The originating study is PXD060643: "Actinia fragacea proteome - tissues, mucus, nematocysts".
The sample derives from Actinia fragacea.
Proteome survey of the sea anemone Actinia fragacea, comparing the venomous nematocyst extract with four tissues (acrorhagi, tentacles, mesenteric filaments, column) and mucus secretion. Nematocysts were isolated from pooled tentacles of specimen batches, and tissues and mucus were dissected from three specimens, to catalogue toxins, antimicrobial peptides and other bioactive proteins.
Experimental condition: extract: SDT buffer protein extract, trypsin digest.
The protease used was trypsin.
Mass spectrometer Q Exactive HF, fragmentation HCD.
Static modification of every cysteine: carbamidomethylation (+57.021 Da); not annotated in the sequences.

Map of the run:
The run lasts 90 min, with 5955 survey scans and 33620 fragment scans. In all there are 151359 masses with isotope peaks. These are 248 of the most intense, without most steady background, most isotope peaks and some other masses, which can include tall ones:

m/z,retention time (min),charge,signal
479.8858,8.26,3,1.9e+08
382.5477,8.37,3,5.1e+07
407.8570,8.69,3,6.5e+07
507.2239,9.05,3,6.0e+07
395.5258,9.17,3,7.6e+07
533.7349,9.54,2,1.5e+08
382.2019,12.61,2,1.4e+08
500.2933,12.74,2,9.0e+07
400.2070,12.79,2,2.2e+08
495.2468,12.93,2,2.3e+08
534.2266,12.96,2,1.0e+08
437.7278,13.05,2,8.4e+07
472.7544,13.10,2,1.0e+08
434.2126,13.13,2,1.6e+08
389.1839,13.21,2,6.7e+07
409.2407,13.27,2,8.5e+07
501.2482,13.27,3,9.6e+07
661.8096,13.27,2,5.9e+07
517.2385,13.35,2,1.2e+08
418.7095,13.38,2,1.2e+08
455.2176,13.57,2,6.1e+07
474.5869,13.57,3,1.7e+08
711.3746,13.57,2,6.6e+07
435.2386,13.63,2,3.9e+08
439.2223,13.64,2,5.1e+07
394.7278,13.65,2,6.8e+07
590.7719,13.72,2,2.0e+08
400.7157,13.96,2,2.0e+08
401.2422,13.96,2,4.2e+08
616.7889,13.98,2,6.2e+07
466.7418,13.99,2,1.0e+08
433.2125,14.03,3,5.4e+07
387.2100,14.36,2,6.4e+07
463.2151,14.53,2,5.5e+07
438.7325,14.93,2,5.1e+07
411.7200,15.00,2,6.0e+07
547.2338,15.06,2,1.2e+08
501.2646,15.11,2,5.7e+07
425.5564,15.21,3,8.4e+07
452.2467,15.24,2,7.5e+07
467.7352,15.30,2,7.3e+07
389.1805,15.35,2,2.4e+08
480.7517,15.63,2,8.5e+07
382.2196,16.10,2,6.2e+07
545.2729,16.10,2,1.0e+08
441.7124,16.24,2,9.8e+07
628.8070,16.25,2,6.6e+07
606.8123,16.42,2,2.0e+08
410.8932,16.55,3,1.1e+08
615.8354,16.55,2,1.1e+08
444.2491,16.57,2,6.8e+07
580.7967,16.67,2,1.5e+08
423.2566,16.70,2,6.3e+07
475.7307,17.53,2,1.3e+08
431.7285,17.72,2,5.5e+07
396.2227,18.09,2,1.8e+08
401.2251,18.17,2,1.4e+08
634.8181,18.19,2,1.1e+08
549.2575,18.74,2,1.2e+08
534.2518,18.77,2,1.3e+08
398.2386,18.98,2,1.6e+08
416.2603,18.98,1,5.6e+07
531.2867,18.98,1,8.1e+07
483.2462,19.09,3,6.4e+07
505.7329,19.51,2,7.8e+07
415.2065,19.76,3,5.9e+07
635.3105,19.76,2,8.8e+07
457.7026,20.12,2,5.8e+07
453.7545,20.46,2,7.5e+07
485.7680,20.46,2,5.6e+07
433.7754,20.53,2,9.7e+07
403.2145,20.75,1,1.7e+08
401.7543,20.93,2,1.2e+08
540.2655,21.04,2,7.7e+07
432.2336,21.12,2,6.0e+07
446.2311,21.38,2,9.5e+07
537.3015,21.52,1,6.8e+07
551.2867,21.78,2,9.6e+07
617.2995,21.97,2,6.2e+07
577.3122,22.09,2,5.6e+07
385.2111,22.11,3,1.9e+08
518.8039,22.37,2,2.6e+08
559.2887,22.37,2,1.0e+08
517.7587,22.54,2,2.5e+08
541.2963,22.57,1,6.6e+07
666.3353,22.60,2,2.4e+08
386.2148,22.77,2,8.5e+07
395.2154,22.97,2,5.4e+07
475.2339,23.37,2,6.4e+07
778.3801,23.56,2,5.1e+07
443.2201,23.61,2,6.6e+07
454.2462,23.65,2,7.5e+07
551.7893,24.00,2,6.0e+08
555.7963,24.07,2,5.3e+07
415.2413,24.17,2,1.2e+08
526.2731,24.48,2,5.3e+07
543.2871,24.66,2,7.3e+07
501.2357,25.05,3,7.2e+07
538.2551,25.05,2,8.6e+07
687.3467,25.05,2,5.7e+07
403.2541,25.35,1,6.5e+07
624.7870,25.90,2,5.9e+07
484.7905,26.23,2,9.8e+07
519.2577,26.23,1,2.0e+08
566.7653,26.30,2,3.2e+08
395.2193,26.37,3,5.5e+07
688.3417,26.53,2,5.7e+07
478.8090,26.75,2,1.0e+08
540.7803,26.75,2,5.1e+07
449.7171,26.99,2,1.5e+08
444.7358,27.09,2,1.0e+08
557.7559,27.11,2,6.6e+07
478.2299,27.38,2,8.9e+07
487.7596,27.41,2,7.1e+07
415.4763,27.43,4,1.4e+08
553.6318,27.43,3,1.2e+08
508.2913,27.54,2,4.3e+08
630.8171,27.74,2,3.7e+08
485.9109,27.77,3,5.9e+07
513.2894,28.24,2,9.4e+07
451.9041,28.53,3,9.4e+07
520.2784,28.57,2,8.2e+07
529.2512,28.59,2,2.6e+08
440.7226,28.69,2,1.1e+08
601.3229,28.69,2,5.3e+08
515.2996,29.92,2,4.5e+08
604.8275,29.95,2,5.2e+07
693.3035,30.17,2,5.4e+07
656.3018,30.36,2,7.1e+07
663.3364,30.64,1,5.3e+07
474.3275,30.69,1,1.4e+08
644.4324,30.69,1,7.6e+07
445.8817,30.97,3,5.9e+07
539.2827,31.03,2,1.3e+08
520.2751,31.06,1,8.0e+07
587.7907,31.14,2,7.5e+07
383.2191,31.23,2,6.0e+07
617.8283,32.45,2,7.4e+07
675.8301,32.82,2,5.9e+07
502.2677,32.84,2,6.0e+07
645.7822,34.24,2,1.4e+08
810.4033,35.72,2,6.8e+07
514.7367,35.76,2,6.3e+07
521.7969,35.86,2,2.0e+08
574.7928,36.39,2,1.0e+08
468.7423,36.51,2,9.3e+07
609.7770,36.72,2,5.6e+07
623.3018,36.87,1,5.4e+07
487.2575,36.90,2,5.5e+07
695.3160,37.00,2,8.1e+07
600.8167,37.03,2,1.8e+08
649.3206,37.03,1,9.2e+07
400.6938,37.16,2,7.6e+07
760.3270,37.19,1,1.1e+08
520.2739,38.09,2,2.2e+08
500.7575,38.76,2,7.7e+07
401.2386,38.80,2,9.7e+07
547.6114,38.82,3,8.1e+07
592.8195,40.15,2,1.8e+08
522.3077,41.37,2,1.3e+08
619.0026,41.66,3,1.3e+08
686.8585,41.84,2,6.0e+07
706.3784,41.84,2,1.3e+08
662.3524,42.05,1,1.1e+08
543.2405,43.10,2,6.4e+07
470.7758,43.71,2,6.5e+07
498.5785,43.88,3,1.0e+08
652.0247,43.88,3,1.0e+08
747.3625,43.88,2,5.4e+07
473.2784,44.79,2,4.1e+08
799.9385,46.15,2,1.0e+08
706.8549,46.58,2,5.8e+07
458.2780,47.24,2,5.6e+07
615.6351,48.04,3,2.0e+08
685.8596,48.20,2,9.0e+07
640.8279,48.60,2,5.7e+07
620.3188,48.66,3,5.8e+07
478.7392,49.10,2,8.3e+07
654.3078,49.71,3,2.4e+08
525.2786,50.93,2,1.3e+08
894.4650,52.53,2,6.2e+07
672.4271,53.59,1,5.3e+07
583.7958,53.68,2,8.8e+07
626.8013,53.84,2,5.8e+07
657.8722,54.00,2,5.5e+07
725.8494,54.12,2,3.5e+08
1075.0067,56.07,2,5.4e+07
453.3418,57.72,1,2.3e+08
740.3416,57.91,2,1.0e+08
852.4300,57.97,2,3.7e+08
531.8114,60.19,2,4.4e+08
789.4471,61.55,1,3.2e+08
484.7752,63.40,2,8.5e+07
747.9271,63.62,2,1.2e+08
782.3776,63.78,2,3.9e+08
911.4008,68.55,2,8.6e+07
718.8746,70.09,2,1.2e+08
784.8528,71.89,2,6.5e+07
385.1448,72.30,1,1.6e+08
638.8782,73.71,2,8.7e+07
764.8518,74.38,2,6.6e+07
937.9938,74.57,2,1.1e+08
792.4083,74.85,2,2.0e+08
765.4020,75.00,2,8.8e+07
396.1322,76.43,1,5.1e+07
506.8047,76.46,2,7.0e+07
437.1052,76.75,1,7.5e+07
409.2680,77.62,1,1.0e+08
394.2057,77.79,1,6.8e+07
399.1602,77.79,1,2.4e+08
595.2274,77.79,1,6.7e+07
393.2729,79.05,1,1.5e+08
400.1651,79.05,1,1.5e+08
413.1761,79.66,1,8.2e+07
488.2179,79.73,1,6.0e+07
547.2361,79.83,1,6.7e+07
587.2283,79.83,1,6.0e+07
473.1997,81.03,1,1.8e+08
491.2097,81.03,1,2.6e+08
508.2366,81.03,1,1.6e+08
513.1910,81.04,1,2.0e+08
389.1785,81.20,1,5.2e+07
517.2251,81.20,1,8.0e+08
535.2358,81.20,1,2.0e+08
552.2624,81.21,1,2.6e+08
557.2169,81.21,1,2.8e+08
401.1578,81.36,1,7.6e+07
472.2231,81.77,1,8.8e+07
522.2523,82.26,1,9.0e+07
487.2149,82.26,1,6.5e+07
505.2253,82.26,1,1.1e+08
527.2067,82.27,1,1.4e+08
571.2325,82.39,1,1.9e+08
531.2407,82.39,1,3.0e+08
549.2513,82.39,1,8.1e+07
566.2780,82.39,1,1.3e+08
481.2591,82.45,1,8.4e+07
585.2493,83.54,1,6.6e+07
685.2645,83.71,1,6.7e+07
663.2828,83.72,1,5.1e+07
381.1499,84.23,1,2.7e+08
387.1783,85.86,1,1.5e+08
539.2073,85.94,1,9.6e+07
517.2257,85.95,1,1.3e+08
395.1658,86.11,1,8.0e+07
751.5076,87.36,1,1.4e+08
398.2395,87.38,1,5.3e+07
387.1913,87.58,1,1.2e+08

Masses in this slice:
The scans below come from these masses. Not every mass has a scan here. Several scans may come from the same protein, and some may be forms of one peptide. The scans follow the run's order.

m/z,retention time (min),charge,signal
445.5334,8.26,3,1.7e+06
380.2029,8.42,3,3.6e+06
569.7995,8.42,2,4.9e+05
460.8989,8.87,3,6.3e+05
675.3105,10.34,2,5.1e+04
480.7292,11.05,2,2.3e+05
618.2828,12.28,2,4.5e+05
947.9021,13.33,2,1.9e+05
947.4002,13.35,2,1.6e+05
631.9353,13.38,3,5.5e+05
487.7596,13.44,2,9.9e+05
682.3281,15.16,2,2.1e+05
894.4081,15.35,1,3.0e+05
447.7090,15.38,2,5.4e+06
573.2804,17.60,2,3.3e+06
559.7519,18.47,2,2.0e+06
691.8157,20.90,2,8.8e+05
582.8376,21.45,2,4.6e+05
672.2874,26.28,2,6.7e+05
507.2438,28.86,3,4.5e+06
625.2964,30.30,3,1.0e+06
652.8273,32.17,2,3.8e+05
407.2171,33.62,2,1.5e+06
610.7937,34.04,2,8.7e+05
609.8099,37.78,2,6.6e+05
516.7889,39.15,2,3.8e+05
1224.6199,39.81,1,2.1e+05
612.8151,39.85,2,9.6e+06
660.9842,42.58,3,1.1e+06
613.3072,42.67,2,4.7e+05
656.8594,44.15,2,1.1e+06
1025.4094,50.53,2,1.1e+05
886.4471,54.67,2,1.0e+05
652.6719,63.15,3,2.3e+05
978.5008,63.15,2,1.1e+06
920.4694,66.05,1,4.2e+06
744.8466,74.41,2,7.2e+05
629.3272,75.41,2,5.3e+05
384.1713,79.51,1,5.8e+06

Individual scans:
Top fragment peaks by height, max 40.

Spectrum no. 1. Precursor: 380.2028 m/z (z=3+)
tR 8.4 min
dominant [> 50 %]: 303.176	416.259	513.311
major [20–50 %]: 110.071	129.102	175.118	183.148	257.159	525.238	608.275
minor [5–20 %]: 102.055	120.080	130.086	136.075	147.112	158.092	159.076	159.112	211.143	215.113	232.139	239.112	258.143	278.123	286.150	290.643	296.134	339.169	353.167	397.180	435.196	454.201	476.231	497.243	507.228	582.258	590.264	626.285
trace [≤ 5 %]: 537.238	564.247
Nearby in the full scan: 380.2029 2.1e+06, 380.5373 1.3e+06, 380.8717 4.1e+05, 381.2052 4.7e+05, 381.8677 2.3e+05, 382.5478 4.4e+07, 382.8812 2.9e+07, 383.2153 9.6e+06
Top hit: ASHTGATPIAGR
Estimated confidence: high, 99%
Protein: Small ribosomal subunit protein uS2 (LOC116294281, A0A6P8HMW0, Actinia tenebrosa)
Ion assignments: 303.176 y3 | 513.311 y5 | 416.259 y4 | 257.159 y5²⁺ | 183.148 int. PI-CO | 110.071 imm H | 525.238 b6 | 175.118 y1 | 608.275 b7-H2O | 626.285 b7 | 296.134 b3 | 454.201 b5 | 507.228 b6-H2O | 232.139 y2 | 158.092 y1-NH3 | 211.143 int. PI | 397.180 b4 | 215.113 y2-NH3 | 286.150 y3-NH3 | 278.123 b3-H2O | 497.243 a6 | 159.076 b2 | 239.112 int. HT | 353.167 b8-H2O²⁺

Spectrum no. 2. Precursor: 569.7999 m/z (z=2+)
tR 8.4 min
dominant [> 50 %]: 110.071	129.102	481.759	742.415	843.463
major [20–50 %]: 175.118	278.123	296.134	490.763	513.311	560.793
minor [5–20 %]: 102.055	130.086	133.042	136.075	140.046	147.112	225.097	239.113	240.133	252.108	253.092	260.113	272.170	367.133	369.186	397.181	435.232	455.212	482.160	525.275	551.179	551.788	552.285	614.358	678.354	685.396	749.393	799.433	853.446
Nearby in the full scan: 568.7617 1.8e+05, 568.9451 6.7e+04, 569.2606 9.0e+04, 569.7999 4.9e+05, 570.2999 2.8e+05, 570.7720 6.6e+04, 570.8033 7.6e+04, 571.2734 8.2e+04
Same neutral mass as scan 1, in a different charge state and at about the same time. Shared peaks include scan 1's b3, b4, y1 and y5.
Top hit: ASHTGATPIAGR
Estimated confidence: high, 99%
Protein: Small ribosomal subunit protein uS2 (LOC116294281, A0A6P8HMW0, Actinia tenebrosa)
Ion assignments: 843.463 y9 | 742.415 y8 | 110.071 imm H | 481.759 y10-H2O²⁺ | 490.763 y10²⁺ | 560.793 precursor-H2O²⁺ | 296.134 b3 | 513.311 y5 | 175.118 y1 | 278.123 b3-H2O | 239.113 int. HT | 614.358 y6 | 525.275 y11-H2O²⁺ | 225.097 int. SH | 397.181 b4 | 685.396 y7 | 369.186 a4

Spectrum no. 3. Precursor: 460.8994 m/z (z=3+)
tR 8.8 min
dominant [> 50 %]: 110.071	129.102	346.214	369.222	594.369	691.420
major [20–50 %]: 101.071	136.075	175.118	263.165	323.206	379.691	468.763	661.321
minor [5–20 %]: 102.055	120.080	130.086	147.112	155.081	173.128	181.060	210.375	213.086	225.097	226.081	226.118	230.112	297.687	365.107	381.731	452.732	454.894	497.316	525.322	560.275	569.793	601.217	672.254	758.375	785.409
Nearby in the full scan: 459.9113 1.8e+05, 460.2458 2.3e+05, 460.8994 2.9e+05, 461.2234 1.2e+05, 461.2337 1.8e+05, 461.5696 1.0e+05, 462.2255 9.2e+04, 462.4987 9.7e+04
Top hit: QNSDSSAPPKPPR
Estimated confidence: high, 99%
Protein: Unconventional myosin-XVIIIa-like (LOC116286766, A0A6P8H9N8, Actinia tenebrosa)
Ion assignments: 346.214 y6²⁺ | 594.369 y5 | 691.420 y6 | 369.222 y3 | 175.118 y1 | 468.763 y9²⁺ | 323.206 int. PPK | 101.071 a1 | 226.081 b2-NH3 | 672.254 b7-H2O | 225.097 b2-H2O | 297.687 y5²⁺ | 454.894 precursor-H2O³⁺ | 381.731 y7²⁺ | 569.793 y11²⁺ | 497.316 y4 | 601.217 b6-H2O

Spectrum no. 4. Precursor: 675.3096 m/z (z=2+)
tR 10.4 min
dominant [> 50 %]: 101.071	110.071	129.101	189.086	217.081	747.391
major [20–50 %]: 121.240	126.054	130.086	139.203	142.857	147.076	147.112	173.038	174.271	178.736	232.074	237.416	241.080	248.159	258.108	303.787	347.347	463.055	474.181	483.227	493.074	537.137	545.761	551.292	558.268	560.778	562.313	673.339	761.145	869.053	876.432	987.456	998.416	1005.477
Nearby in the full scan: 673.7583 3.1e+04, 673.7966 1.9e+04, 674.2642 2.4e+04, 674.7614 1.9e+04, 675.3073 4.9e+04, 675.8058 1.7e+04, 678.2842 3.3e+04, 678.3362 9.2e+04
Top hit: SEQEEGQSNLTK
Estimated confidence: high, 99%
Protein: Vesicle-associated membrane protein 7 (LOC116297589, A0A6P8HZ94, Actinia tenebrosa)
Ion assignments: 189.086 a2 | 747.391 y7 | 129.101 y1-H2O | 217.081 b2 | 101.071 imm Q | 558.268 y10-H2O²⁺ | 1005.477 y9 | 562.313 y5 | 876.432 y8 | 248.159 y2 | 987.456 y9-H2O | 258.108 int. EQ | 147.112 y1 | 130.086 y1-NH3 | 474.181 b4 | 673.339 y6-NH3

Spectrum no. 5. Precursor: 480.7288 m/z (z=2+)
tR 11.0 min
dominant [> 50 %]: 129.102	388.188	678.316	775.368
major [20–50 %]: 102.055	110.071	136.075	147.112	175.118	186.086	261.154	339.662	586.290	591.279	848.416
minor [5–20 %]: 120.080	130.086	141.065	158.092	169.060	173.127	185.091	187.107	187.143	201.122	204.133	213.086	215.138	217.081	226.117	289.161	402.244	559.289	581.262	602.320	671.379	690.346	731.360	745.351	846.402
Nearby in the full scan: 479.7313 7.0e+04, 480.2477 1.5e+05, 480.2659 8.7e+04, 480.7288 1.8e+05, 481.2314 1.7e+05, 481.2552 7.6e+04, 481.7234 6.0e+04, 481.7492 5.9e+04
Top hit: ANPPQYDR
Estimated confidence: medium, 70%
Protein: Unconventional myosin-XVIIIa-like (LOC116286766, A0A6P8H9N8, Actinia tenebrosa), if the peptide is right
Ion assignments: 388.188 y6²⁺ | 678.316 y5 | 775.368 y6 | 339.662 y5²⁺ | 175.118 y1 | 136.075 imm Y | 186.086 b2 | 169.060 b2-NH3 | 226.117 int. PQ | 581.262 y4 | 158.092 a2

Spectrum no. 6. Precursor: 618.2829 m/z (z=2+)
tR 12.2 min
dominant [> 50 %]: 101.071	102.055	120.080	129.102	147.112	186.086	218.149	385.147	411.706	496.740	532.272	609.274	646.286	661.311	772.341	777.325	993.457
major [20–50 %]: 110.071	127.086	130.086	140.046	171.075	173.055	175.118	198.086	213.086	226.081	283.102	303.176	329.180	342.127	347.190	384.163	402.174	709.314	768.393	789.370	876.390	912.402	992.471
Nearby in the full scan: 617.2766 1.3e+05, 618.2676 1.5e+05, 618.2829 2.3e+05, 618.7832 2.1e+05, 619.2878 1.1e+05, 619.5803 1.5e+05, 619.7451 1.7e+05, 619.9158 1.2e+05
Top hit: QNGFQEGQEAK
Estimated confidence: high, 99%
Protein: Ribosomal protein L37 (LOC116297128, A0A6P8I926, Actinia tenebrosa)
Ion assignments: 120.080 imm F | 609.274 precursor-H2O²⁺ | 661.311 y6 | 532.272 y5 | 772.341 y7-NH3 | 129.102 y1-H2O | 218.149 y2 | 147.112 y1 | 101.071 a1 | 186.086 int. GQ | 102.055 imm E | 993.457 y9 | 789.370 y7 | 226.081 b2-NH3 | 130.086 y1-NH3 | 329.180 y3-H2O | 283.102 b3-NH3 | 347.190 y3

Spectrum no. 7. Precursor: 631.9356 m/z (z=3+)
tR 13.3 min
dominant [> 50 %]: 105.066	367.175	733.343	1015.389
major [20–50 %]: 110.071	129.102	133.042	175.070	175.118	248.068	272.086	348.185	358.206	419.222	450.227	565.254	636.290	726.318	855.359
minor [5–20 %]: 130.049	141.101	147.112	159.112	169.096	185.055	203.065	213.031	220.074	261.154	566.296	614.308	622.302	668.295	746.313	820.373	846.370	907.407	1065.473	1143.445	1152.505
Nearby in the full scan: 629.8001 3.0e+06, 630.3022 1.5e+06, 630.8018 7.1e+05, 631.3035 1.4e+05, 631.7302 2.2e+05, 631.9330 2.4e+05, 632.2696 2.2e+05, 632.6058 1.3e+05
Top hit: DSSIDSHSGTSSPADSSTR
Estimated confidence: high, 99%
Protein: Unconventional myosin-XVIIIa-like (LOC116286766, A0A6P8H9N8, Actinia tenebrosa)
Ion assignments: 733.343 y7 | 367.175 y7²⁺ | 636.290 y6 | 565.254 y5 | 450.227 y4 | 175.070 a2 | 272.086 b3-H2O | 110.071 imm H | 175.118 y1 | 846.370 y17²⁺ | 203.065 b2 | 1152.505 y12 | 746.313 y15²⁺ | 820.373 y8 | 1143.445 b12-H2O | 1065.473 y11 | 907.407 y9 | 141.101 int. PA-CO | 169.096 int. PA | 185.055 b2-H2O

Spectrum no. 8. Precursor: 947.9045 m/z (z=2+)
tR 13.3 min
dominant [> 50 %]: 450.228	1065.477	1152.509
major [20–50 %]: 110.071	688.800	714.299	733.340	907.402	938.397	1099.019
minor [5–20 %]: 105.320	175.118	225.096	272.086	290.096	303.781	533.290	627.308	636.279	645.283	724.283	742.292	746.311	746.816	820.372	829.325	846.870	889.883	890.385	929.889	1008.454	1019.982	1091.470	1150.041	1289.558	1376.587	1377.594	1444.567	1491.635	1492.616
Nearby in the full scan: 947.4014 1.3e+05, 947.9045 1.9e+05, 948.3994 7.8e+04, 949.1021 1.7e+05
Top hit: DSSIDSHSGTSSPADSSTR isolated at M+1
Estimated confidence: high, 99%
Protein: Unconventional myosin-XVIIIa-like (LOC116286766, A0A6P8H9N8, Actinia tenebrosa)
Ion assignments: 1152.509 y12 | 450.228 y4 | 1065.477 y11 | 938.397 precursor-H2O²⁺ | 733.340 y7 | 907.402 y9 | 688.800 y14²⁺ | 714.299 a7 | 110.071 imm H | 742.292 b7 | 820.372 y8 | 890.385 y9-NH3 | 645.283 y13²⁺ | 746.816 y15²⁺ iso1 | 1289.558 y13 | 829.325 b8 | 272.086 b3-H2O | 175.118 y1 | 724.283 b7-H2O | 889.883 y18²⁺ | 636.279 y13-H2O²⁺ | 1444.567 b15 | 1377.594 y14 iso1 | 1376.587 y14 | 290.096 b3 | 746.311 y15²⁺ | 1008.454 y10 | 225.096 int. SH

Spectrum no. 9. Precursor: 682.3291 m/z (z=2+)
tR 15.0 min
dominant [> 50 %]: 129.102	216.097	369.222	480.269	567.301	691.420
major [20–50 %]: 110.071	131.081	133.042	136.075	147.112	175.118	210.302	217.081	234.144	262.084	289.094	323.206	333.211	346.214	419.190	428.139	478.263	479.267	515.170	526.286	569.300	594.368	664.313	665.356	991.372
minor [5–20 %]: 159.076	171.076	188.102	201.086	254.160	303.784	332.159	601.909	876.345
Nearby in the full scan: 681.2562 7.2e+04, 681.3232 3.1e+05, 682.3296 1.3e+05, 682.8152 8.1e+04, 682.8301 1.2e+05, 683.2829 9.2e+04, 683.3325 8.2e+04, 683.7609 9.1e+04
Relative to scan 3, the neutral mass is about 17.03 Da lighter. Recurring here: scan 3's y1, y3, y5, y6 and y6²⁺.
Top hit: [-17.0265]-QNSDSSAPPKPPR
Estimated confidence: high, 99%
Protein: Unconventional myosin-XVIIIa-like (LOC116286766, A0A6P8H9N8, Actinia tenebrosa)
Ion assignments: 691.420 y6 | 369.222 y3 | 323.206 int. PPK | 175.118 y1 | 346.214 y6²⁺ | 428.139 b4 | 594.368 y5 | 515.170 b5 | 254.160 y2-H2O

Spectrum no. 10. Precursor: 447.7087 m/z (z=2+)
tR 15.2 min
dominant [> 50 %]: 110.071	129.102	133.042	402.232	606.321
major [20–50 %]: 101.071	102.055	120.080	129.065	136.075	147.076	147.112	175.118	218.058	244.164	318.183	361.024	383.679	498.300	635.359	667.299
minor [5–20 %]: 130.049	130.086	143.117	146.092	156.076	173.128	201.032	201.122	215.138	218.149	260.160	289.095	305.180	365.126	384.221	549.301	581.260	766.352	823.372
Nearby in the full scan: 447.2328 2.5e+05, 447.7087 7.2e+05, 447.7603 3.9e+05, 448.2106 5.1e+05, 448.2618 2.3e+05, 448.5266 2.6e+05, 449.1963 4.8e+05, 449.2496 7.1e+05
Top hit: AGCGFPSAK
Estimated confidence: high, 99%
Protein: Ribosomal protein L37 (LOC116297128, A0A6P8I926, Actinia tenebrosa)
Ion assignments: 402.232 y4 | 606.321 y6 | 133.042 imm C(cam) | 129.102 y1-H2O | 147.112 y1 | 120.080 imm F | 101.071 a2 | 129.065 b2 | 218.058 int. GC | 383.679 y7²⁺ | 130.086 y1-NH3 | 201.122 y2-NH3 | 549.301 y5 | 823.372 y8 | 766.352 y7 | 305.180 y3 | 218.149 y2 | 289.095 b3 | 365.126 int. CGF | 384.221 y4-H2O

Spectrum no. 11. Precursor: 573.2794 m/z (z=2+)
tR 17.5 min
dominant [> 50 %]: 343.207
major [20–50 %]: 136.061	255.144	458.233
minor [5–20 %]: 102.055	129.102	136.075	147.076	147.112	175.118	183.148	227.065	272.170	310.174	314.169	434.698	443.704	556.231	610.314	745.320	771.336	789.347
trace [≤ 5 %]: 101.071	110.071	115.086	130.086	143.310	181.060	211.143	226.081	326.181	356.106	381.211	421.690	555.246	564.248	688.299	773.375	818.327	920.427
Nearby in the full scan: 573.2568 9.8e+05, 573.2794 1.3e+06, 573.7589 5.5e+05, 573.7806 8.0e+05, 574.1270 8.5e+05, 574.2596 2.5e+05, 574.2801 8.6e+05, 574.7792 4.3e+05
Top hit: YASHTGATPIAG
Estimated confidence: medium, 70%
Protein: Small ribosomal subunit protein uS2 (LOC116294281, A0A6P8HMW0, Actinia tenebrosa), if the peptide is right
Ion assignments: 136.075 imm Y | 789.347 b8 | 771.336 b8-H2O | 147.076 y2 | 443.704 b9²⁺ | 434.698 b9-H2O²⁺ | 110.071 imm H | 688.299 b7

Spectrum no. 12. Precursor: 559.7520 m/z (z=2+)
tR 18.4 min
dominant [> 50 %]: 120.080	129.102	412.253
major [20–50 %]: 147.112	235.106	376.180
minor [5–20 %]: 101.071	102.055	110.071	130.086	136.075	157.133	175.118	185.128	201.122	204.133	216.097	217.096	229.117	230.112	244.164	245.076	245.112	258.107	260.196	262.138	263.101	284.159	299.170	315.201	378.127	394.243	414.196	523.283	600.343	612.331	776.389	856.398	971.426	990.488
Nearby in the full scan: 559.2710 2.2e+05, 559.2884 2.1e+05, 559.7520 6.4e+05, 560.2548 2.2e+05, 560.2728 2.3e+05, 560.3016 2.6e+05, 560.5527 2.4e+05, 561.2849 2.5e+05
Top hit: FDDEAEPPAK
Estimated confidence: high, 99%
Protein: Lupus La protein homolog (LOC116298004, A0A6P8IAG4, Actinia tenebrosa)
Ion assignments: 120.080 imm F | 412.253 y4 | 129.102 y1-H2O | 147.112 y1 | 235.106 a2 | 856.398 y8 | 263.101 b2 | 971.426 y9 | 315.201 y3 | 130.086 y1-NH3 | 612.331 y6 | 102.055 imm E | 378.127 b3 | 245.076 int. DE | 201.122 y2-NH3 | 394.243 y4-H2O | 523.283 y5-H2O

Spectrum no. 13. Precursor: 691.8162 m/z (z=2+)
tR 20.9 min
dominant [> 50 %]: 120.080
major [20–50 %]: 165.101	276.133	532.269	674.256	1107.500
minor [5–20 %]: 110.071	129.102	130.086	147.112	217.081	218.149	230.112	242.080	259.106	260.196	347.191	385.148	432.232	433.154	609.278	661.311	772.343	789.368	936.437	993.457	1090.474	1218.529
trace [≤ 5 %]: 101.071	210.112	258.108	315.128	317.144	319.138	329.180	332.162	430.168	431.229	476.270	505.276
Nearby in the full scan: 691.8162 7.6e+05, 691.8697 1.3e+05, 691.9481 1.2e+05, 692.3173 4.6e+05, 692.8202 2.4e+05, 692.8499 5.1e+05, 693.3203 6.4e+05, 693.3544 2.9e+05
Compared with scan 6, this peptide measures about 147.07 Da heavier. Shared peaks include that scan's y1, y2, y3, y5, y6, y7 and y9.
Top hit: FQNGFQEGQEAK
Estimated confidence: high, 99%
Protein: Ribosomal protein L37 (LOC116297128, A0A6P8I926, Actinia tenebrosa)
Ion assignments: 120.080 imm F | 1107.500 y10 | 276.133 b2 | 532.269 y5 | 993.457 y9 | 259.106 b2-NH3 | 661.311 y6 | 147.112 y1 | 129.102 y1-H2O | 218.149 y2 | 772.343 y7-NH3 | 789.368 y7 | 1090.474 y10-NH3 | 936.437 y8 | 609.278 y11-H2O²⁺ | 130.086 y1-NH3 | 230.112 int. QE-CO | 347.191 y3 | 101.071 imm Q | 329.180 y3-H2O | 319.138 int. NGF | 258.108 int. QE | 430.168 b4-NH3 | 315.128 int. QEG

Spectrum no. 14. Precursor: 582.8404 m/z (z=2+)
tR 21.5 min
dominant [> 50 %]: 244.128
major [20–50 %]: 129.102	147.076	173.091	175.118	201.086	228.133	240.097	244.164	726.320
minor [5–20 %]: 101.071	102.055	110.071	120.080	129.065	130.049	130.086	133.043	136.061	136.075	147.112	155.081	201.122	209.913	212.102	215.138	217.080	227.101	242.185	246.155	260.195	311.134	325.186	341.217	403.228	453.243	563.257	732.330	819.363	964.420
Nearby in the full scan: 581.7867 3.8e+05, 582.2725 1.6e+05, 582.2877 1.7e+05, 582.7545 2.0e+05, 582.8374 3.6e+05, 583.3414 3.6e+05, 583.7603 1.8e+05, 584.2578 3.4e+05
Top hit: QQLTPQKPPK
Estimated confidence: low, 60%
Protein: Transforming acidic coiled-coil-containing protein 3-like (LOC116291270, A0A6P8HD01, Actinia tenebrosa), if the peptide is right
Ion assignments: 129.102 y1-H2O | 240.097 b2-NH3 | 244.164 y2 | 147.112 y1 | 453.243 b4-H2O | 101.071 a1 | 130.086 y1-NH3 | 341.217 y3

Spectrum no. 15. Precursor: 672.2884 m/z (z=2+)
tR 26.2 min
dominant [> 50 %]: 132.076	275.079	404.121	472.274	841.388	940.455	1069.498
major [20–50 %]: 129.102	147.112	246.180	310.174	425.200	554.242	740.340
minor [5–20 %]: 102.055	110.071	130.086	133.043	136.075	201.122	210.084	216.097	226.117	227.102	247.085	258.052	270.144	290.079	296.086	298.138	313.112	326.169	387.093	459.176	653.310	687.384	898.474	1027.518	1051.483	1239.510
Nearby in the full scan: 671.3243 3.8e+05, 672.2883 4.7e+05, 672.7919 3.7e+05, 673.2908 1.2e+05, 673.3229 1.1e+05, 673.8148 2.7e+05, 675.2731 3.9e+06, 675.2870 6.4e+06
Top hit: NCEVTSVEDYK
Estimated confidence: high, 99%
Protein: Acidic leucine-rich nuclear phosphoprotein 32 family member B-like (LOC116288169, A0A6P8HDY6, Actinia tenebrosa)
Ion assignments: 841.388 y7 | 275.079 b2 | 940.455 y8 | 404.121 b3 | 1069.498 y9 | 310.174 y2 | 740.340 y6 | 129.102 y1-H2O | 554.242 y4 | 147.112 y1 | 425.200 y3 | 653.310 y5 | 136.075 imm Y | 290.079 int. CE | 387.093 b3-NH3 | 102.055 imm E | 201.122 int. VT | 247.085 a2 | 258.052 b2-NH3 | 130.086 y1-NH3 | 1051.483 y9-H2O | 133.043 imm C(cam)

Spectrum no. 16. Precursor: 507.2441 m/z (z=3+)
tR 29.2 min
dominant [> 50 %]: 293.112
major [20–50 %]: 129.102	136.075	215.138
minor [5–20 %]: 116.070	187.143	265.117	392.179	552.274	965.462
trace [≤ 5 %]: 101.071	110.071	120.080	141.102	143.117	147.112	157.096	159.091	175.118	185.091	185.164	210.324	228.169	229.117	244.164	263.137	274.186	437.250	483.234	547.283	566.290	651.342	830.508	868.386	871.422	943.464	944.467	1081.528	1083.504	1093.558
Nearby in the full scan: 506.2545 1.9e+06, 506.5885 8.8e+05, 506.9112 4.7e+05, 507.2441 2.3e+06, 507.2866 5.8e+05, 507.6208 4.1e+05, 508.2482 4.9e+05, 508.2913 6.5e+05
Top hit: YGSKPDGYVDYVR isolated at M+1
Estimated confidence: high, 98%
Protein: Glutamate dehydrogenase (LOC116302216, A0A6P8IK58, Actinia tenebrosa)
Ion assignments: 136.075 imm Y | 552.274 y4 | 1083.504 y9 | 175.118 y1 | 437.250 y3 | 274.186 y2 | 651.342 y5 | 868.386 b8 | 871.422 y7

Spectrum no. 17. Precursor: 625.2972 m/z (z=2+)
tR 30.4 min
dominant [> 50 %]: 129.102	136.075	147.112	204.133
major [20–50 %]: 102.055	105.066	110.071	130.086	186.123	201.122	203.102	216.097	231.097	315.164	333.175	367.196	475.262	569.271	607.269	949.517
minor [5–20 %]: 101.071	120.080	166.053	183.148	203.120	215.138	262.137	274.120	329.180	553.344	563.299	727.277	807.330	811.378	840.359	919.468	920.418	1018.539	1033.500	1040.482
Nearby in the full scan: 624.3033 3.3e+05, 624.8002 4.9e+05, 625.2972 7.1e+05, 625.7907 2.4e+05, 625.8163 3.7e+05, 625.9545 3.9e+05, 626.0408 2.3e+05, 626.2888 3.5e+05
Top hit: SQLLEVSDDDK isolated at M+1
Estimated confidence: fairly high, 90%
Protein: Lupus La protein homolog (LOC116298004, A0A6P8IAG4, Actinia tenebrosa)
Ion assignments: 129.102 y1-H2O | 147.112 y1 | 216.097 b2 | 130.086 y1-NH3 | 102.055 imm E | 101.071 imm Q | 807.330 y7 | 1033.500 y9 | 329.180 b3 | 262.137 y2 | 920.418 y8

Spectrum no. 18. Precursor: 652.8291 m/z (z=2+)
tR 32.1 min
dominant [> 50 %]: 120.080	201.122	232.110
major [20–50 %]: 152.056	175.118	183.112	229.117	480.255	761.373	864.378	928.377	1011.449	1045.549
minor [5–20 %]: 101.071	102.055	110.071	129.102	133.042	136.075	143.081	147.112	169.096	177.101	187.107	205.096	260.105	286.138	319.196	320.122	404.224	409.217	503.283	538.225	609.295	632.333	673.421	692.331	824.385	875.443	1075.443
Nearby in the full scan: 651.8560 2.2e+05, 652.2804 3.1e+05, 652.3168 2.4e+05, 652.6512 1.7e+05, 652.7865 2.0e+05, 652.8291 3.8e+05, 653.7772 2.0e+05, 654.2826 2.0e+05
Top hit: CVDEQGLALTAK
Estimated confidence: low, 60%
Protein: Late endosomal/lysosomal adaptor and MAPK and MTOR activator 5 (LOC116289328, A0A6P8HA96, Actinia tenebrosa), if the peptide is right
Ion assignments: 201.122 y2-NH3 | 232.110 a2 | 1045.549 y10 | 129.102 y1-H2O | 260.105 b2 | 147.112 y1 | 101.071 imm Q | 102.055 imm E | 133.042 a1 | 673.421 y7 | 319.196 y3

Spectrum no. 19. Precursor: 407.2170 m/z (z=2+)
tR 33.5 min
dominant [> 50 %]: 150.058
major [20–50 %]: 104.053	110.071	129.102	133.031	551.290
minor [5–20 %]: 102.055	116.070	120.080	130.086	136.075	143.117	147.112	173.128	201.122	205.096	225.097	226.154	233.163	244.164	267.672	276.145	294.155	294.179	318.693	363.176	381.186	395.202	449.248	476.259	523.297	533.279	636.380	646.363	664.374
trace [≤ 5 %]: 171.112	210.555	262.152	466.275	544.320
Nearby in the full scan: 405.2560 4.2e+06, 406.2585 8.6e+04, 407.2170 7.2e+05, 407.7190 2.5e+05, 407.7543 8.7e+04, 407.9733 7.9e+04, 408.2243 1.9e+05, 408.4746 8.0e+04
Top hit: GVHSIGLM
Estimated confidence: fairly high, 95%
Protein: Small ribosomal subunit protein uS2 (LOC116294281, A0A6P8HMW0, Actinia tenebrosa)
Ion assignments: 150.058 y1 | 104.053 imm M | 551.290 b6 | 110.071 imm H | 129.102 a2 | 381.186 b4 | 533.279 b6-H2O | 294.155 b3 | 636.380 a7 | 664.374 b7 | 225.097 int. HS | 523.297 a6 | 143.117 int. IG-CO | 476.259 b5-H2O | 173.128 int. SI-CO | 201.122 int. SI | 363.176 b4-H2O | 276.145 b6²⁺ | 646.363 b7-H2O | 395.202 int. HSIG | 171.112 int. IG

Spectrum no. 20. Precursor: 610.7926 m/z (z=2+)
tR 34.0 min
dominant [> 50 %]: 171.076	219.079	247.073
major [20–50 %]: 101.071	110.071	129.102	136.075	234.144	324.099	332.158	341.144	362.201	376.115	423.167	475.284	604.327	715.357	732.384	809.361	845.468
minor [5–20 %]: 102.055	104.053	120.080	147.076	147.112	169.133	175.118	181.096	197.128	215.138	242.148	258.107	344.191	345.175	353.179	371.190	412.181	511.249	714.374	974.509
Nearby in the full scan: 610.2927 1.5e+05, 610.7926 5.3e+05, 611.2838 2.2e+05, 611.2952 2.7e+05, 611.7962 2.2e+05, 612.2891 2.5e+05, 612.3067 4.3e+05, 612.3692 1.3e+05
Top hit: DMEIQEIQSK
Estimated confidence: high, 99%
Protein: Transforming acidic coiled-coil-containing protein 3-like (LOC116291270, A0A6P8HD01, Actinia tenebrosa)
Ion assignments: 219.079 a2 | 247.073 b2 | 376.115 b3 | 732.384 y6 | 129.102 y1-H2O | 845.468 y7 | 101.071 imm Q | 362.201 y3 | 715.357 y6-NH3 | 475.284 y4 | 234.144 y2 | 604.327 y5 | 371.190 int. EIQ | 102.055 imm E | 974.509 y8 | 344.191 y3-H2O | 345.175 y3-NH3 | 147.112 y1 | 353.179 int. EIQ-H2O | 242.148 int. IQ | 104.053 imm M | 258.107 int. QE | 714.374 y6-H2O

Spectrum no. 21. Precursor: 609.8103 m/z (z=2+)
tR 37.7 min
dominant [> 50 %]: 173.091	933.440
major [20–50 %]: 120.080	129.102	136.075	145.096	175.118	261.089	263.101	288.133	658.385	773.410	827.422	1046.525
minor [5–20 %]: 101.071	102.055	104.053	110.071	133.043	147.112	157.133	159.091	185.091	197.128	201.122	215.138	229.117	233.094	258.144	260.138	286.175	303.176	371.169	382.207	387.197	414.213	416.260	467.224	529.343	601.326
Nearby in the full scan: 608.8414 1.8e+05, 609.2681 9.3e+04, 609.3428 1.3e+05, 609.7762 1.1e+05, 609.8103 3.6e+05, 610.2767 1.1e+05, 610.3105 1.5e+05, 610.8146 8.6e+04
Top hit: TAICDELIQR
Estimated confidence: high, 99%
Protein: Transforming acidic coiled-coil-containing protein 3-like (LOC116291270, A0A6P8HD01, Actinia tenebrosa)
Ion assignments: 933.440 y7 | 173.091 b2 | 773.410 y6 | 145.096 a2 | 1046.525 y8 | 175.118 y1 | 658.385 y5 | 529.343 y4 | 416.260 y3 | 102.055 imm E | 303.176 y2 | 467.224 y7²⁺ | 133.043 imm C(cam) | 101.071 imm Q | 286.175 b3

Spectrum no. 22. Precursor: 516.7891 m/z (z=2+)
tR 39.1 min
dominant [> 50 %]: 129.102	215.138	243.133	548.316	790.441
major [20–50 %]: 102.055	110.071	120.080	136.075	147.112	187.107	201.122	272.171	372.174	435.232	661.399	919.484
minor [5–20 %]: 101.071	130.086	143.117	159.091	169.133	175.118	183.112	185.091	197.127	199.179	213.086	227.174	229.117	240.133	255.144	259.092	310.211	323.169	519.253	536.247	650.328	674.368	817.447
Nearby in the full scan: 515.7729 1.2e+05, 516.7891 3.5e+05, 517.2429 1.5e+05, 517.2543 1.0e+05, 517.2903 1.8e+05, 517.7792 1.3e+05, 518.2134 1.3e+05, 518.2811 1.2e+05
Top hit: EIEIKCIK
Estimated confidence: fairly high, 95%
Protein: Uncharacterized protein LOC116297746 (LOC116297746, A0A6P8I265, Actinia tenebrosa)
Ion assignments: 790.441 y6 | 215.138 a2 | 243.133 b2 | 548.316 y4 | 129.102 y1-H2O | 147.112 y1 | 661.399 y5 | 102.055 a1 | 372.174 b3 | 130.086 y1-NH3

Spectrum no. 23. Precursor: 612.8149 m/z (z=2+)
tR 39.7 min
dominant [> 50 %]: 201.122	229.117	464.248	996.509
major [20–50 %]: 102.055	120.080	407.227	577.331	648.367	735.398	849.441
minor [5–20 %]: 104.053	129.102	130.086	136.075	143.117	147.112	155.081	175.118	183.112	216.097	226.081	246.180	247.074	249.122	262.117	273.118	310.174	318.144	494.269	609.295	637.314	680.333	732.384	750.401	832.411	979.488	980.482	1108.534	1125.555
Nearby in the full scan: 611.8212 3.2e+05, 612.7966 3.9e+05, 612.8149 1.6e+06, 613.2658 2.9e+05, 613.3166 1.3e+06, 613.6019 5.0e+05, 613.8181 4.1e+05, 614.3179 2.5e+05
Top hit: VEFNSAIGPYK
Estimated confidence: high, 99%
Protein: Glutamate dehydrogenase (LOC116302216, A0A6P8IK58, Actinia tenebrosa)
Ion assignments: 464.248 y4 | 201.122 a2 | 229.117 b2 | 996.509 y9 | 120.080 imm F | 849.441 y8 | 735.398 y7 | 577.331 y5 | 407.227 y3 | 102.055 imm E | 648.367 y6 | 147.112 y1 | 1125.555 y10 | 129.102 y1-H2O | 155.081 int. GP | 136.075 imm Y | 262.117 int. FN | 318.144 int. GPY | 130.086 y1-NH3 | 832.411 y8-NH3 | 273.118 int. NSA | 1108.534 y10-NH3 | 979.488 y9-NH3 | 310.174 y2

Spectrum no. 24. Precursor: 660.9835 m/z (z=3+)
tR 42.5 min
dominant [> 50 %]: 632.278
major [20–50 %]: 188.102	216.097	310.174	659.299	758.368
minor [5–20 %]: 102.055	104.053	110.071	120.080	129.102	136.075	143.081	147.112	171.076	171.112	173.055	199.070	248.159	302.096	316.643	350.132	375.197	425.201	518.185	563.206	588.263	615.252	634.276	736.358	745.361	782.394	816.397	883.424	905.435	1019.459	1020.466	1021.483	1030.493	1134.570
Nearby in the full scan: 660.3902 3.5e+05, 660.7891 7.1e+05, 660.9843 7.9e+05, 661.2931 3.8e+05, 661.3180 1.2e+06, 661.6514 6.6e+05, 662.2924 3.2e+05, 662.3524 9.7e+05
Top hit: NTDSPLSHVDVAIPCNNK
Estimated confidence: fairly high, 90%
Protein: Small ribosomal subunit protein uS2 (LOC116294281, A0A6P8HMW0, Actinia tenebrosa)
Ion assignments: 632.278 y5 | 216.097 b2 | 188.102 y3²⁺ | 129.102 y1-H2O | 147.112 y1 | 316.643 y5²⁺ | 745.361 y6 | 1030.493 y9 | 615.252 y5-NH3 | 110.071 imm H | 782.394 y14²⁺ | 171.112 int. VA | 816.397 y7 | 199.070 b2-NH3 | 375.197 y3 | 883.424 y16²⁺

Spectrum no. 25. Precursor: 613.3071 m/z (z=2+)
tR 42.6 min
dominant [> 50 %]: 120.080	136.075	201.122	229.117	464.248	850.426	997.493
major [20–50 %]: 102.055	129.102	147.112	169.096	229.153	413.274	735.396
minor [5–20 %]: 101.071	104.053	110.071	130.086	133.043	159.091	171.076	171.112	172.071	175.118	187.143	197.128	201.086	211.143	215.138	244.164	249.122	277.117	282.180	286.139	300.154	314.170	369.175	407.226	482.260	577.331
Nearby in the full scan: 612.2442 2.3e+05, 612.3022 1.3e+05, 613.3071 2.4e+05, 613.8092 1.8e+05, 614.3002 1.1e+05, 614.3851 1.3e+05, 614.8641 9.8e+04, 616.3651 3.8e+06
Relative to scan 23, the neutral mass is about 0.98 Da heavier. Shared peaks include that scan's b2, y1, y3, y4, y5 and y7. Shifted by that mass: scan 23's y8 to 850.426, y9 to 997.493.
Top hit: VEFN[+0.9840]SAIGPYK
Estimated confidence: high, 99%
Protein: Glutamate dehydrogenase (LOC116302216, A0A6P8IK58, Actinia tenebrosa)
Ion assignments: 120.080 imm F | 201.122 a2 | 229.117 b2 | 136.075 imm Y | 997.493 y9 | 464.248 y4 | 850.426 y8 | 129.102 y1-H2O | 102.055 imm E | 735.396 y7 | 147.112 y1 | 577.331 y5 | 249.122 int. EF-CO | 407.226 y3 | 130.086 y1-NH3 | 171.112 int. IG | 277.117 int. EF

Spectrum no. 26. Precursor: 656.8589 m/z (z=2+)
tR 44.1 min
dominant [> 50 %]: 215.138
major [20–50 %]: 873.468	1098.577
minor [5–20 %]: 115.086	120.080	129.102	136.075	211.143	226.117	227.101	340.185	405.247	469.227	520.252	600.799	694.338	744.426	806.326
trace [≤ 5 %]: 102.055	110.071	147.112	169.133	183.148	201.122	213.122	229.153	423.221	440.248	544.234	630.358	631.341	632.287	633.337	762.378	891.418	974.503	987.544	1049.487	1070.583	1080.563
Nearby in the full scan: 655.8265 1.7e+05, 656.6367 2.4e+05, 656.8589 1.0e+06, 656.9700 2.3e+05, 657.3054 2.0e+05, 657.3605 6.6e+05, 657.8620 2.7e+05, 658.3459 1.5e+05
Top hit: KLYPEIEPQPV
Estimated confidence: high, 99%
Protein: Late endosomal/lysosomal adaptor and MAPK and MTOR activator 5 (LOC116289328, A0A6P8HA96, Actinia tenebrosa)
Ion assignments: 215.138 y2 | 873.468 b7 | 1098.577 b9 | 226.117 int. PQ | 469.227 int. PEIE | 227.101 int. PE | 744.426 b6 | 136.075 imm Y | 340.185 int. PEI | 405.247 b3 | 694.338 int. PEIEPQ | 423.221 y4-NH3 | 440.248 y4 | 631.341 b5 | 102.055 imm E | 1070.583 a9 | 1080.563 b9-H2O

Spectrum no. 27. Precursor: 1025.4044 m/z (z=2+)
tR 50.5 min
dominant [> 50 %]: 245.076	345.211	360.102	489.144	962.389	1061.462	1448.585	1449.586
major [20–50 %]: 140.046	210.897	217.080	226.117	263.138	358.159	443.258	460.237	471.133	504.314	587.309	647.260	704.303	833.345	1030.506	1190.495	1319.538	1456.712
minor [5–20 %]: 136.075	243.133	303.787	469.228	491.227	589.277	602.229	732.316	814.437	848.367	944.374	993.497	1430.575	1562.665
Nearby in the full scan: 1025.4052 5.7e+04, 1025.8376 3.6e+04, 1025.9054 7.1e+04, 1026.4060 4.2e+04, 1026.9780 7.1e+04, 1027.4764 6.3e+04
Top hit: DEDEIEEEVEEDEDPTK
Estimated confidence: high, 99%
Protein: Acidic leucine-rich nuclear phosphoprotein 32 family member B-like (LOC116288169, A0A6P8HDY6, Actinia tenebrosa)
Ion assignments: 489.144 b4 | 245.076 b2 | 345.211 y3 | 360.102 b3 | 1449.586 y12 iso1 | 1448.585 y12 | 1061.462 y9 | 962.389 y8 | 1190.495 y10 | 1319.538 y11 | 358.159 int. DEI | 833.345 y7 | 704.303 y6 | 471.133 b4-H2O | 460.237 y4 | 217.080 a2 | 602.229 b5 | 589.277 y5 | 944.374 y8-H2O | 243.133 int. EI | 1430.575 y12-H2O

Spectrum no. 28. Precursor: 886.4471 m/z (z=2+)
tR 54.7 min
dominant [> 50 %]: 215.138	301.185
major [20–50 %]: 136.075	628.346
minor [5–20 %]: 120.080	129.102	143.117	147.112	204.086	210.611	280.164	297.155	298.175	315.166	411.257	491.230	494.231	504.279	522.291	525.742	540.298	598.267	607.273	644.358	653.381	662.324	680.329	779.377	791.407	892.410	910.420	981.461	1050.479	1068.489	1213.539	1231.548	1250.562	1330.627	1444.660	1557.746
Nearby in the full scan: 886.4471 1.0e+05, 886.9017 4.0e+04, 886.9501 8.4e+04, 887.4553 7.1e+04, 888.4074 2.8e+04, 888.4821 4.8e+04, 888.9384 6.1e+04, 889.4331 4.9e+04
Top hit: IDHQSVTEASYVNIPV
Estimated confidence: high, 99%
Protein: Small ribosomal subunit protein uS2 (LOC116294281, A0A6P8HMW0, Actinia tenebrosa)
Ion assignments: 215.138 y2 | 136.075 imm Y | 1444.660 b13 | 1213.539 b11-H2O | 1557.746 b14 | 981.461 b9 | 1050.479 b10-H2O | 1068.489 b10 | 680.329 b6 | 525.742 b10-H2O²⁺ | 1330.627 b12 | 1231.548 b11 | 910.420 b8 | 607.273 b11-H2O²⁺ | 297.155 int. QSV-H2O | 662.324 b6-H2O | 491.230 b9²⁺ | 315.166 int. QSV | 779.377 b14²⁺ | 494.231 b4 | 892.410 b8-H2O

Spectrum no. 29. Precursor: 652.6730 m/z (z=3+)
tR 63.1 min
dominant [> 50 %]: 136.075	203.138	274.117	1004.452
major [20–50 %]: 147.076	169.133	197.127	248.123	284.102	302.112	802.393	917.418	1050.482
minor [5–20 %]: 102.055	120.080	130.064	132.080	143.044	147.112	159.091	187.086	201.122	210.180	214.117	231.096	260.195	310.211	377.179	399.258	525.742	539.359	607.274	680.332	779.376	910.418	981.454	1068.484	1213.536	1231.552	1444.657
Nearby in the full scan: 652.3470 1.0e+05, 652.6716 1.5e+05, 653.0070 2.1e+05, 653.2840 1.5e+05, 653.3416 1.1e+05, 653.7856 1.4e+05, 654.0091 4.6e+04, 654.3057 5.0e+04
Compared with scan 28, the neutral mass is about 184.12 Da heavier. Shared peaks include that scan's b6, b8, b9, b10, b11, b13 and b14²⁺. Moved by the same mass: that scan's y2 to 399.258 (y4 here).
Top hit: IDHQSVTEASYVNIPVIA
Estimated confidence: fairly high, 90%
Protein: Small ribosomal subunit protein uS2 (LOC116294281, A0A6P8HMW0, Actinia tenebrosa)
Ion assignments: 136.075 imm Y | 203.138 y2 | 1050.482 b10-H2O | 102.055 imm E | 399.258 y4 | 981.454 b9 | 680.332 b6 | 525.742 b10-H2O²⁺ | 1213.536 b11-H2O | 910.418 b8 | 1068.484 b10 | 310.211 int. IPV | 1444.657 b13 | 201.122 a2 | 607.274 b11-H2O²⁺ | 377.179 int. YVN | 779.376 b14²⁺ | 1231.552 b11

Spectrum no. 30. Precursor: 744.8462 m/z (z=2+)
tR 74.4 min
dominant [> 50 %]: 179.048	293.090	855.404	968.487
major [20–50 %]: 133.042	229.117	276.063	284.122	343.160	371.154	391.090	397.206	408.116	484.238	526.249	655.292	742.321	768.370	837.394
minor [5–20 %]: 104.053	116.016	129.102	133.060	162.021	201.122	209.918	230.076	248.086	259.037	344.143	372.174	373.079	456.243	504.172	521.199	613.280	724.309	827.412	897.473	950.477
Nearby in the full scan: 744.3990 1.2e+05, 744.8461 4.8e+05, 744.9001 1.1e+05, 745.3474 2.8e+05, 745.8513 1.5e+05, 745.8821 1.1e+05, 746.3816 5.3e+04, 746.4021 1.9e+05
Top hit: SPGEIEELILDNC
Estimated confidence: high, 99%
Protein: Acidic leucine-rich nuclear phosphoprotein 32 family member B-like (LOC116288169, A0A6P8HDY6, Actinia tenebrosa)
Ion assignments: 179.048 y1 | 855.404 b8 | 293.090 y2 | 968.487 b9 | 742.321 b7 | 133.042 imm C(cam) | 391.090 y3-NH3 | 276.063 y2-NH3 | 837.394 b8-H2O | 397.206 int. PGEI | 343.160 a4 | 371.154 b4 | 526.249 int. PGEIE | 408.116 y3 | 284.122 int. PGE | 655.292 int. PGEIEE | 484.238 b5 | 229.117 int. LD | 613.280 b6 | 230.076 int. DN | 504.172 y4-NH3 | 827.412 a8 | 950.477 b9-H2O | 521.199 y4 | 456.243 a5 | 372.174 int. EIE | 724.309 b7-H2O | 201.122 int. LD-CO

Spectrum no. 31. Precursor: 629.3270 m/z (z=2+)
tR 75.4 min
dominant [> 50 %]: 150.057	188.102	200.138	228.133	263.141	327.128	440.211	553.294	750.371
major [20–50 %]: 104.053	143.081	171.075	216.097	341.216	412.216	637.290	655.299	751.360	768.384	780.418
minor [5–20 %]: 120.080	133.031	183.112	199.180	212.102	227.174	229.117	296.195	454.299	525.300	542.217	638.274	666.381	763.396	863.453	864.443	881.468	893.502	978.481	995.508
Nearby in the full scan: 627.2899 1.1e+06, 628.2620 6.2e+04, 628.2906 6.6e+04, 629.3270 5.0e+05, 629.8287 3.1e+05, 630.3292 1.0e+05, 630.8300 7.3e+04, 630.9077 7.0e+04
Top hit: NTPNDILINIM
Estimated confidence: high, 99%
Protein: Uncharacterized protein YMR196W-like isoform X1 (LOC116293963, A0A6P8HXD4, Actinia tenebrosa)
Ion assignments: 200.138 int. IN-CO | 228.133 int. IN | 327.128 int. PND | 150.057 y1 | 188.102 a2 | 553.294 int. PNDIL | 263.141 y2 | 440.211 int. PNDI | 750.371 b7-H2O | 216.097 b2 | 341.216 int. LIN | 637.290 b6-H2O | 751.360 b7-NH3 | 768.384 b7 | 104.053 imm M | 655.299 b6 | 638.274 b6-NH3 | 666.381 int. PNDILI | 881.468 b8 | 864.443 b8-NH3 | 227.174 int. IL | 229.117 int. DI | 978.481 b9-NH3 | 454.299 int. ILIN | 212.102 int. PN | 863.453 b8-H2O | 542.217 b5 | 995.508 b9 | 199.180 int. IL-CO

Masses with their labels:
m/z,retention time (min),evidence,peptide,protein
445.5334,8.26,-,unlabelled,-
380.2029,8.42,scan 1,ASHTGATPIAGR,Small ribosomal subunit protein uS2 (A0A6P8HMW0)
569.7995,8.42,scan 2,ASHTGATPIAGR,Small ribosomal subunit protein uS2 (A0A6P8HMW0)
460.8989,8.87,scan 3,QNSDSSAPPKPPR,Unconventional myosin-XVIIIa-like (A0A6P8H9N8)
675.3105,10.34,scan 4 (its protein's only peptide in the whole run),SEQEEGQSNLTK,Vesicle-associated membrane protein 7 (A0A6P8HZ94) (rests on one peptide)
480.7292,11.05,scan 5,ANPPQYDR (uncertain),"Unconventional myosin-XVIIIa-like (A0A6P8H9N8), if the peptide is right"
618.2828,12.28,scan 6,QNGFQEGQEAK,Ribosomal protein L37 (A0A6P8I926)
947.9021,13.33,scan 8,DSSIDSHSGTSSPADSSTR isolated at M+1,Unconventional myosin-XVIIIa-like (A0A6P8H9N8)
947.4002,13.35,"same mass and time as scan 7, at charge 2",DSSIDSHSGTSSPADSSTR,Unconventional myosin-XVIIIa-like (A0A6P8H9N8)
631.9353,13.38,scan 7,DSSIDSHSGTSSPADSSTR,Unconventional myosin-XVIIIa-like (A0A6P8H9N8)
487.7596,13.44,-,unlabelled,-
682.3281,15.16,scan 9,[-17.0265]-QNSDSSAPPKPPR,Unconventional myosin-XVIIIa-like (A0A6P8H9N8)
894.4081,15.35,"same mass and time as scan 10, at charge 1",AGCGFPSAK,Ribosomal protein L37 (A0A6P8I926)
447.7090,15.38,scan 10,AGCGFPSAK,Ribosomal protein L37 (A0A6P8I926)
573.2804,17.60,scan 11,YASHTGATPIAG (uncertain),"Small ribosomal subunit protein uS2 (A0A6P8HMW0), if the peptide is right"
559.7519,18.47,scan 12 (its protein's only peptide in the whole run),FDDEAEPPAK,Lupus La protein homolog (A0A6P8IAG4) (rests on one peptide)
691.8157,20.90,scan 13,FQNGFQEGQEAK,Ribosomal protein L37 (A0A6P8I926)
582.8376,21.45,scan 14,QQLTPQKPPK (uncertain),"Transforming acidic coiled-coil-containing protein 3-like (A0A6P8HD01), if the peptide is right"
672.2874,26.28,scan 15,NCEVTSVEDYK,Acidic leucine-rich nuclear phosphoprotein 32 family member B-like (A0A6P8HDY6)
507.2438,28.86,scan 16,YGSKPDGYVDYVR isolated at M+1,Glutamate dehydrogenase (A0A6P8IK58)
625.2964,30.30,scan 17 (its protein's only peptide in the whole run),SQLLEVSDDDK isolated at M+1,Lupus La protein homolog (A0A6P8IAG4) (rests on one peptide)
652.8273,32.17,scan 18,CVDEQGLALTAK (uncertain),"Late endosomal/lysosomal adaptor and MAPK and MTOR activator 5 (A0A6P8HA96), if the peptide is right"
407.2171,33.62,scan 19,GVHSIGLM,Small ribosomal subunit protein uS2 (A0A6P8HMW0)
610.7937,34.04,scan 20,DMEIQEIQSK,Transforming acidic coiled-coil-containing protein 3-like (A0A6P8HD01)
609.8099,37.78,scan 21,TAICDELIQR,Transforming acidic coiled-coil-containing protein 3-like (A0A6P8HD01)
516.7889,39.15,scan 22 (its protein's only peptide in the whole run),EIEIKCIK,Uncharacterized protein LOC116297746 (A0A6P8I265) (rests on one peptide)
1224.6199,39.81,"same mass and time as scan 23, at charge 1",VEFNSAIGPYK,Glutamate dehydrogenase (A0A6P8IK58)
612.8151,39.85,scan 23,VEFNSAIGPYK,Glutamate dehydrogenase (A0A6P8IK58)
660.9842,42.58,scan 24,NTDSPLSHVDVAIPCNNK,Small ribosomal subunit protein uS2 (A0A6P8HMW0)
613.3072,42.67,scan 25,VEFN[+0.9840]SAIGPYK,Glutamate dehydrogenase (A0A6P8IK58)
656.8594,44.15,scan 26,KLYPEIEPQPV,Late endosomal/lysosomal adaptor and MAPK and MTOR activator 5 (A0A6P8HA96)
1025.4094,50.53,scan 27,DEDEIEEEVEEDEDPTK,Acidic leucine-rich nuclear phosphoprotein 32 family member B-like (A0A6P8HDY6)
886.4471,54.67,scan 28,IDHQSVTEASYVNIPV,Small ribosomal subunit protein uS2 (A0A6P8HMW0)
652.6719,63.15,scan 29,IDHQSVTEASYVNIPVIA,Small ribosomal subunit protein uS2 (A0A6P8HMW0)
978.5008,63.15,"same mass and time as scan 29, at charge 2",IDHQSVTEASYVNIPVIA,Small ribosomal subunit protein uS2 (A0A6P8HMW0)
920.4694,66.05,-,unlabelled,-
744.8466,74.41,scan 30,SPGEIEELILDNC,Acidic leucine-rich nuclear phosphoprotein 32 family member B-like (A0A6P8HDY6)
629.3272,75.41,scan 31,NTPNDILINIM,Uncharacterized protein YMR196W-like isoform X1 (A0A6P8HXD4)
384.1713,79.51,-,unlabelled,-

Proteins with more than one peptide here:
- Scans 1, 2, 19, 24, 28 and 29: 5 peptides of Small ribosomal subunit protein uS2 (LOC116294281, A0A6P8HMW0, Actinia tenebrosa). These scans cover residues 91-102, 129-146 and 149-174 of its 323 residues. Scan 11 may belong here too.
- Scans 3, 7, 8 and 9: 2 peptides of Unconventional myosin-XVIIIa-like (LOC116286766, A0A6P8H9N8, Actinia tenebrosa). These scans cover residues 232-244 and 2122-2140 of its 2206 residues. Scan 5 may belong here too.
- Scans 6, 10 and 13: 3 peptides of Ribosomal protein L37 (LOC116297128, A0A6P8I926, Actinia tenebrosa). These scans cover residues 35-43 and 74-85 of its 101 residues.
- Scans 12 and 17: 2 peptides of Lupus La protein homolog (LOC116298004, A0A6P8IAG4, Actinia tenebrosa). These scans cover residues 88-98 and 399-408 of its 413 residues.
- Scans 15, 27 and 30: 3 peptides of Acidic leucine-rich nuclear phosphoprotein 32 family member B-like (LOC116288169, A0A6P8HDY6, Actinia tenebrosa). These scans cover residues 13-25, 117-127 and 266-282 of its 299 residues.
- Scans 16, 23 and 25: 2 peptides of Glutamate dehydrogenase (LOC116302216, A0A6P8IK58, Actinia tenebrosa). These scans cover residues 82-92 and 416-428 of its 448 residues.
- Scans 20 and 21: 2 peptides of Transforming acidic coiled-coil-containing protein 3-like (LOC116291270, A0A6P8HD01, Actinia tenebrosa). These scans cover residues 671-680 and 851-860 of its 865 residues. Scan 14 may belong here too.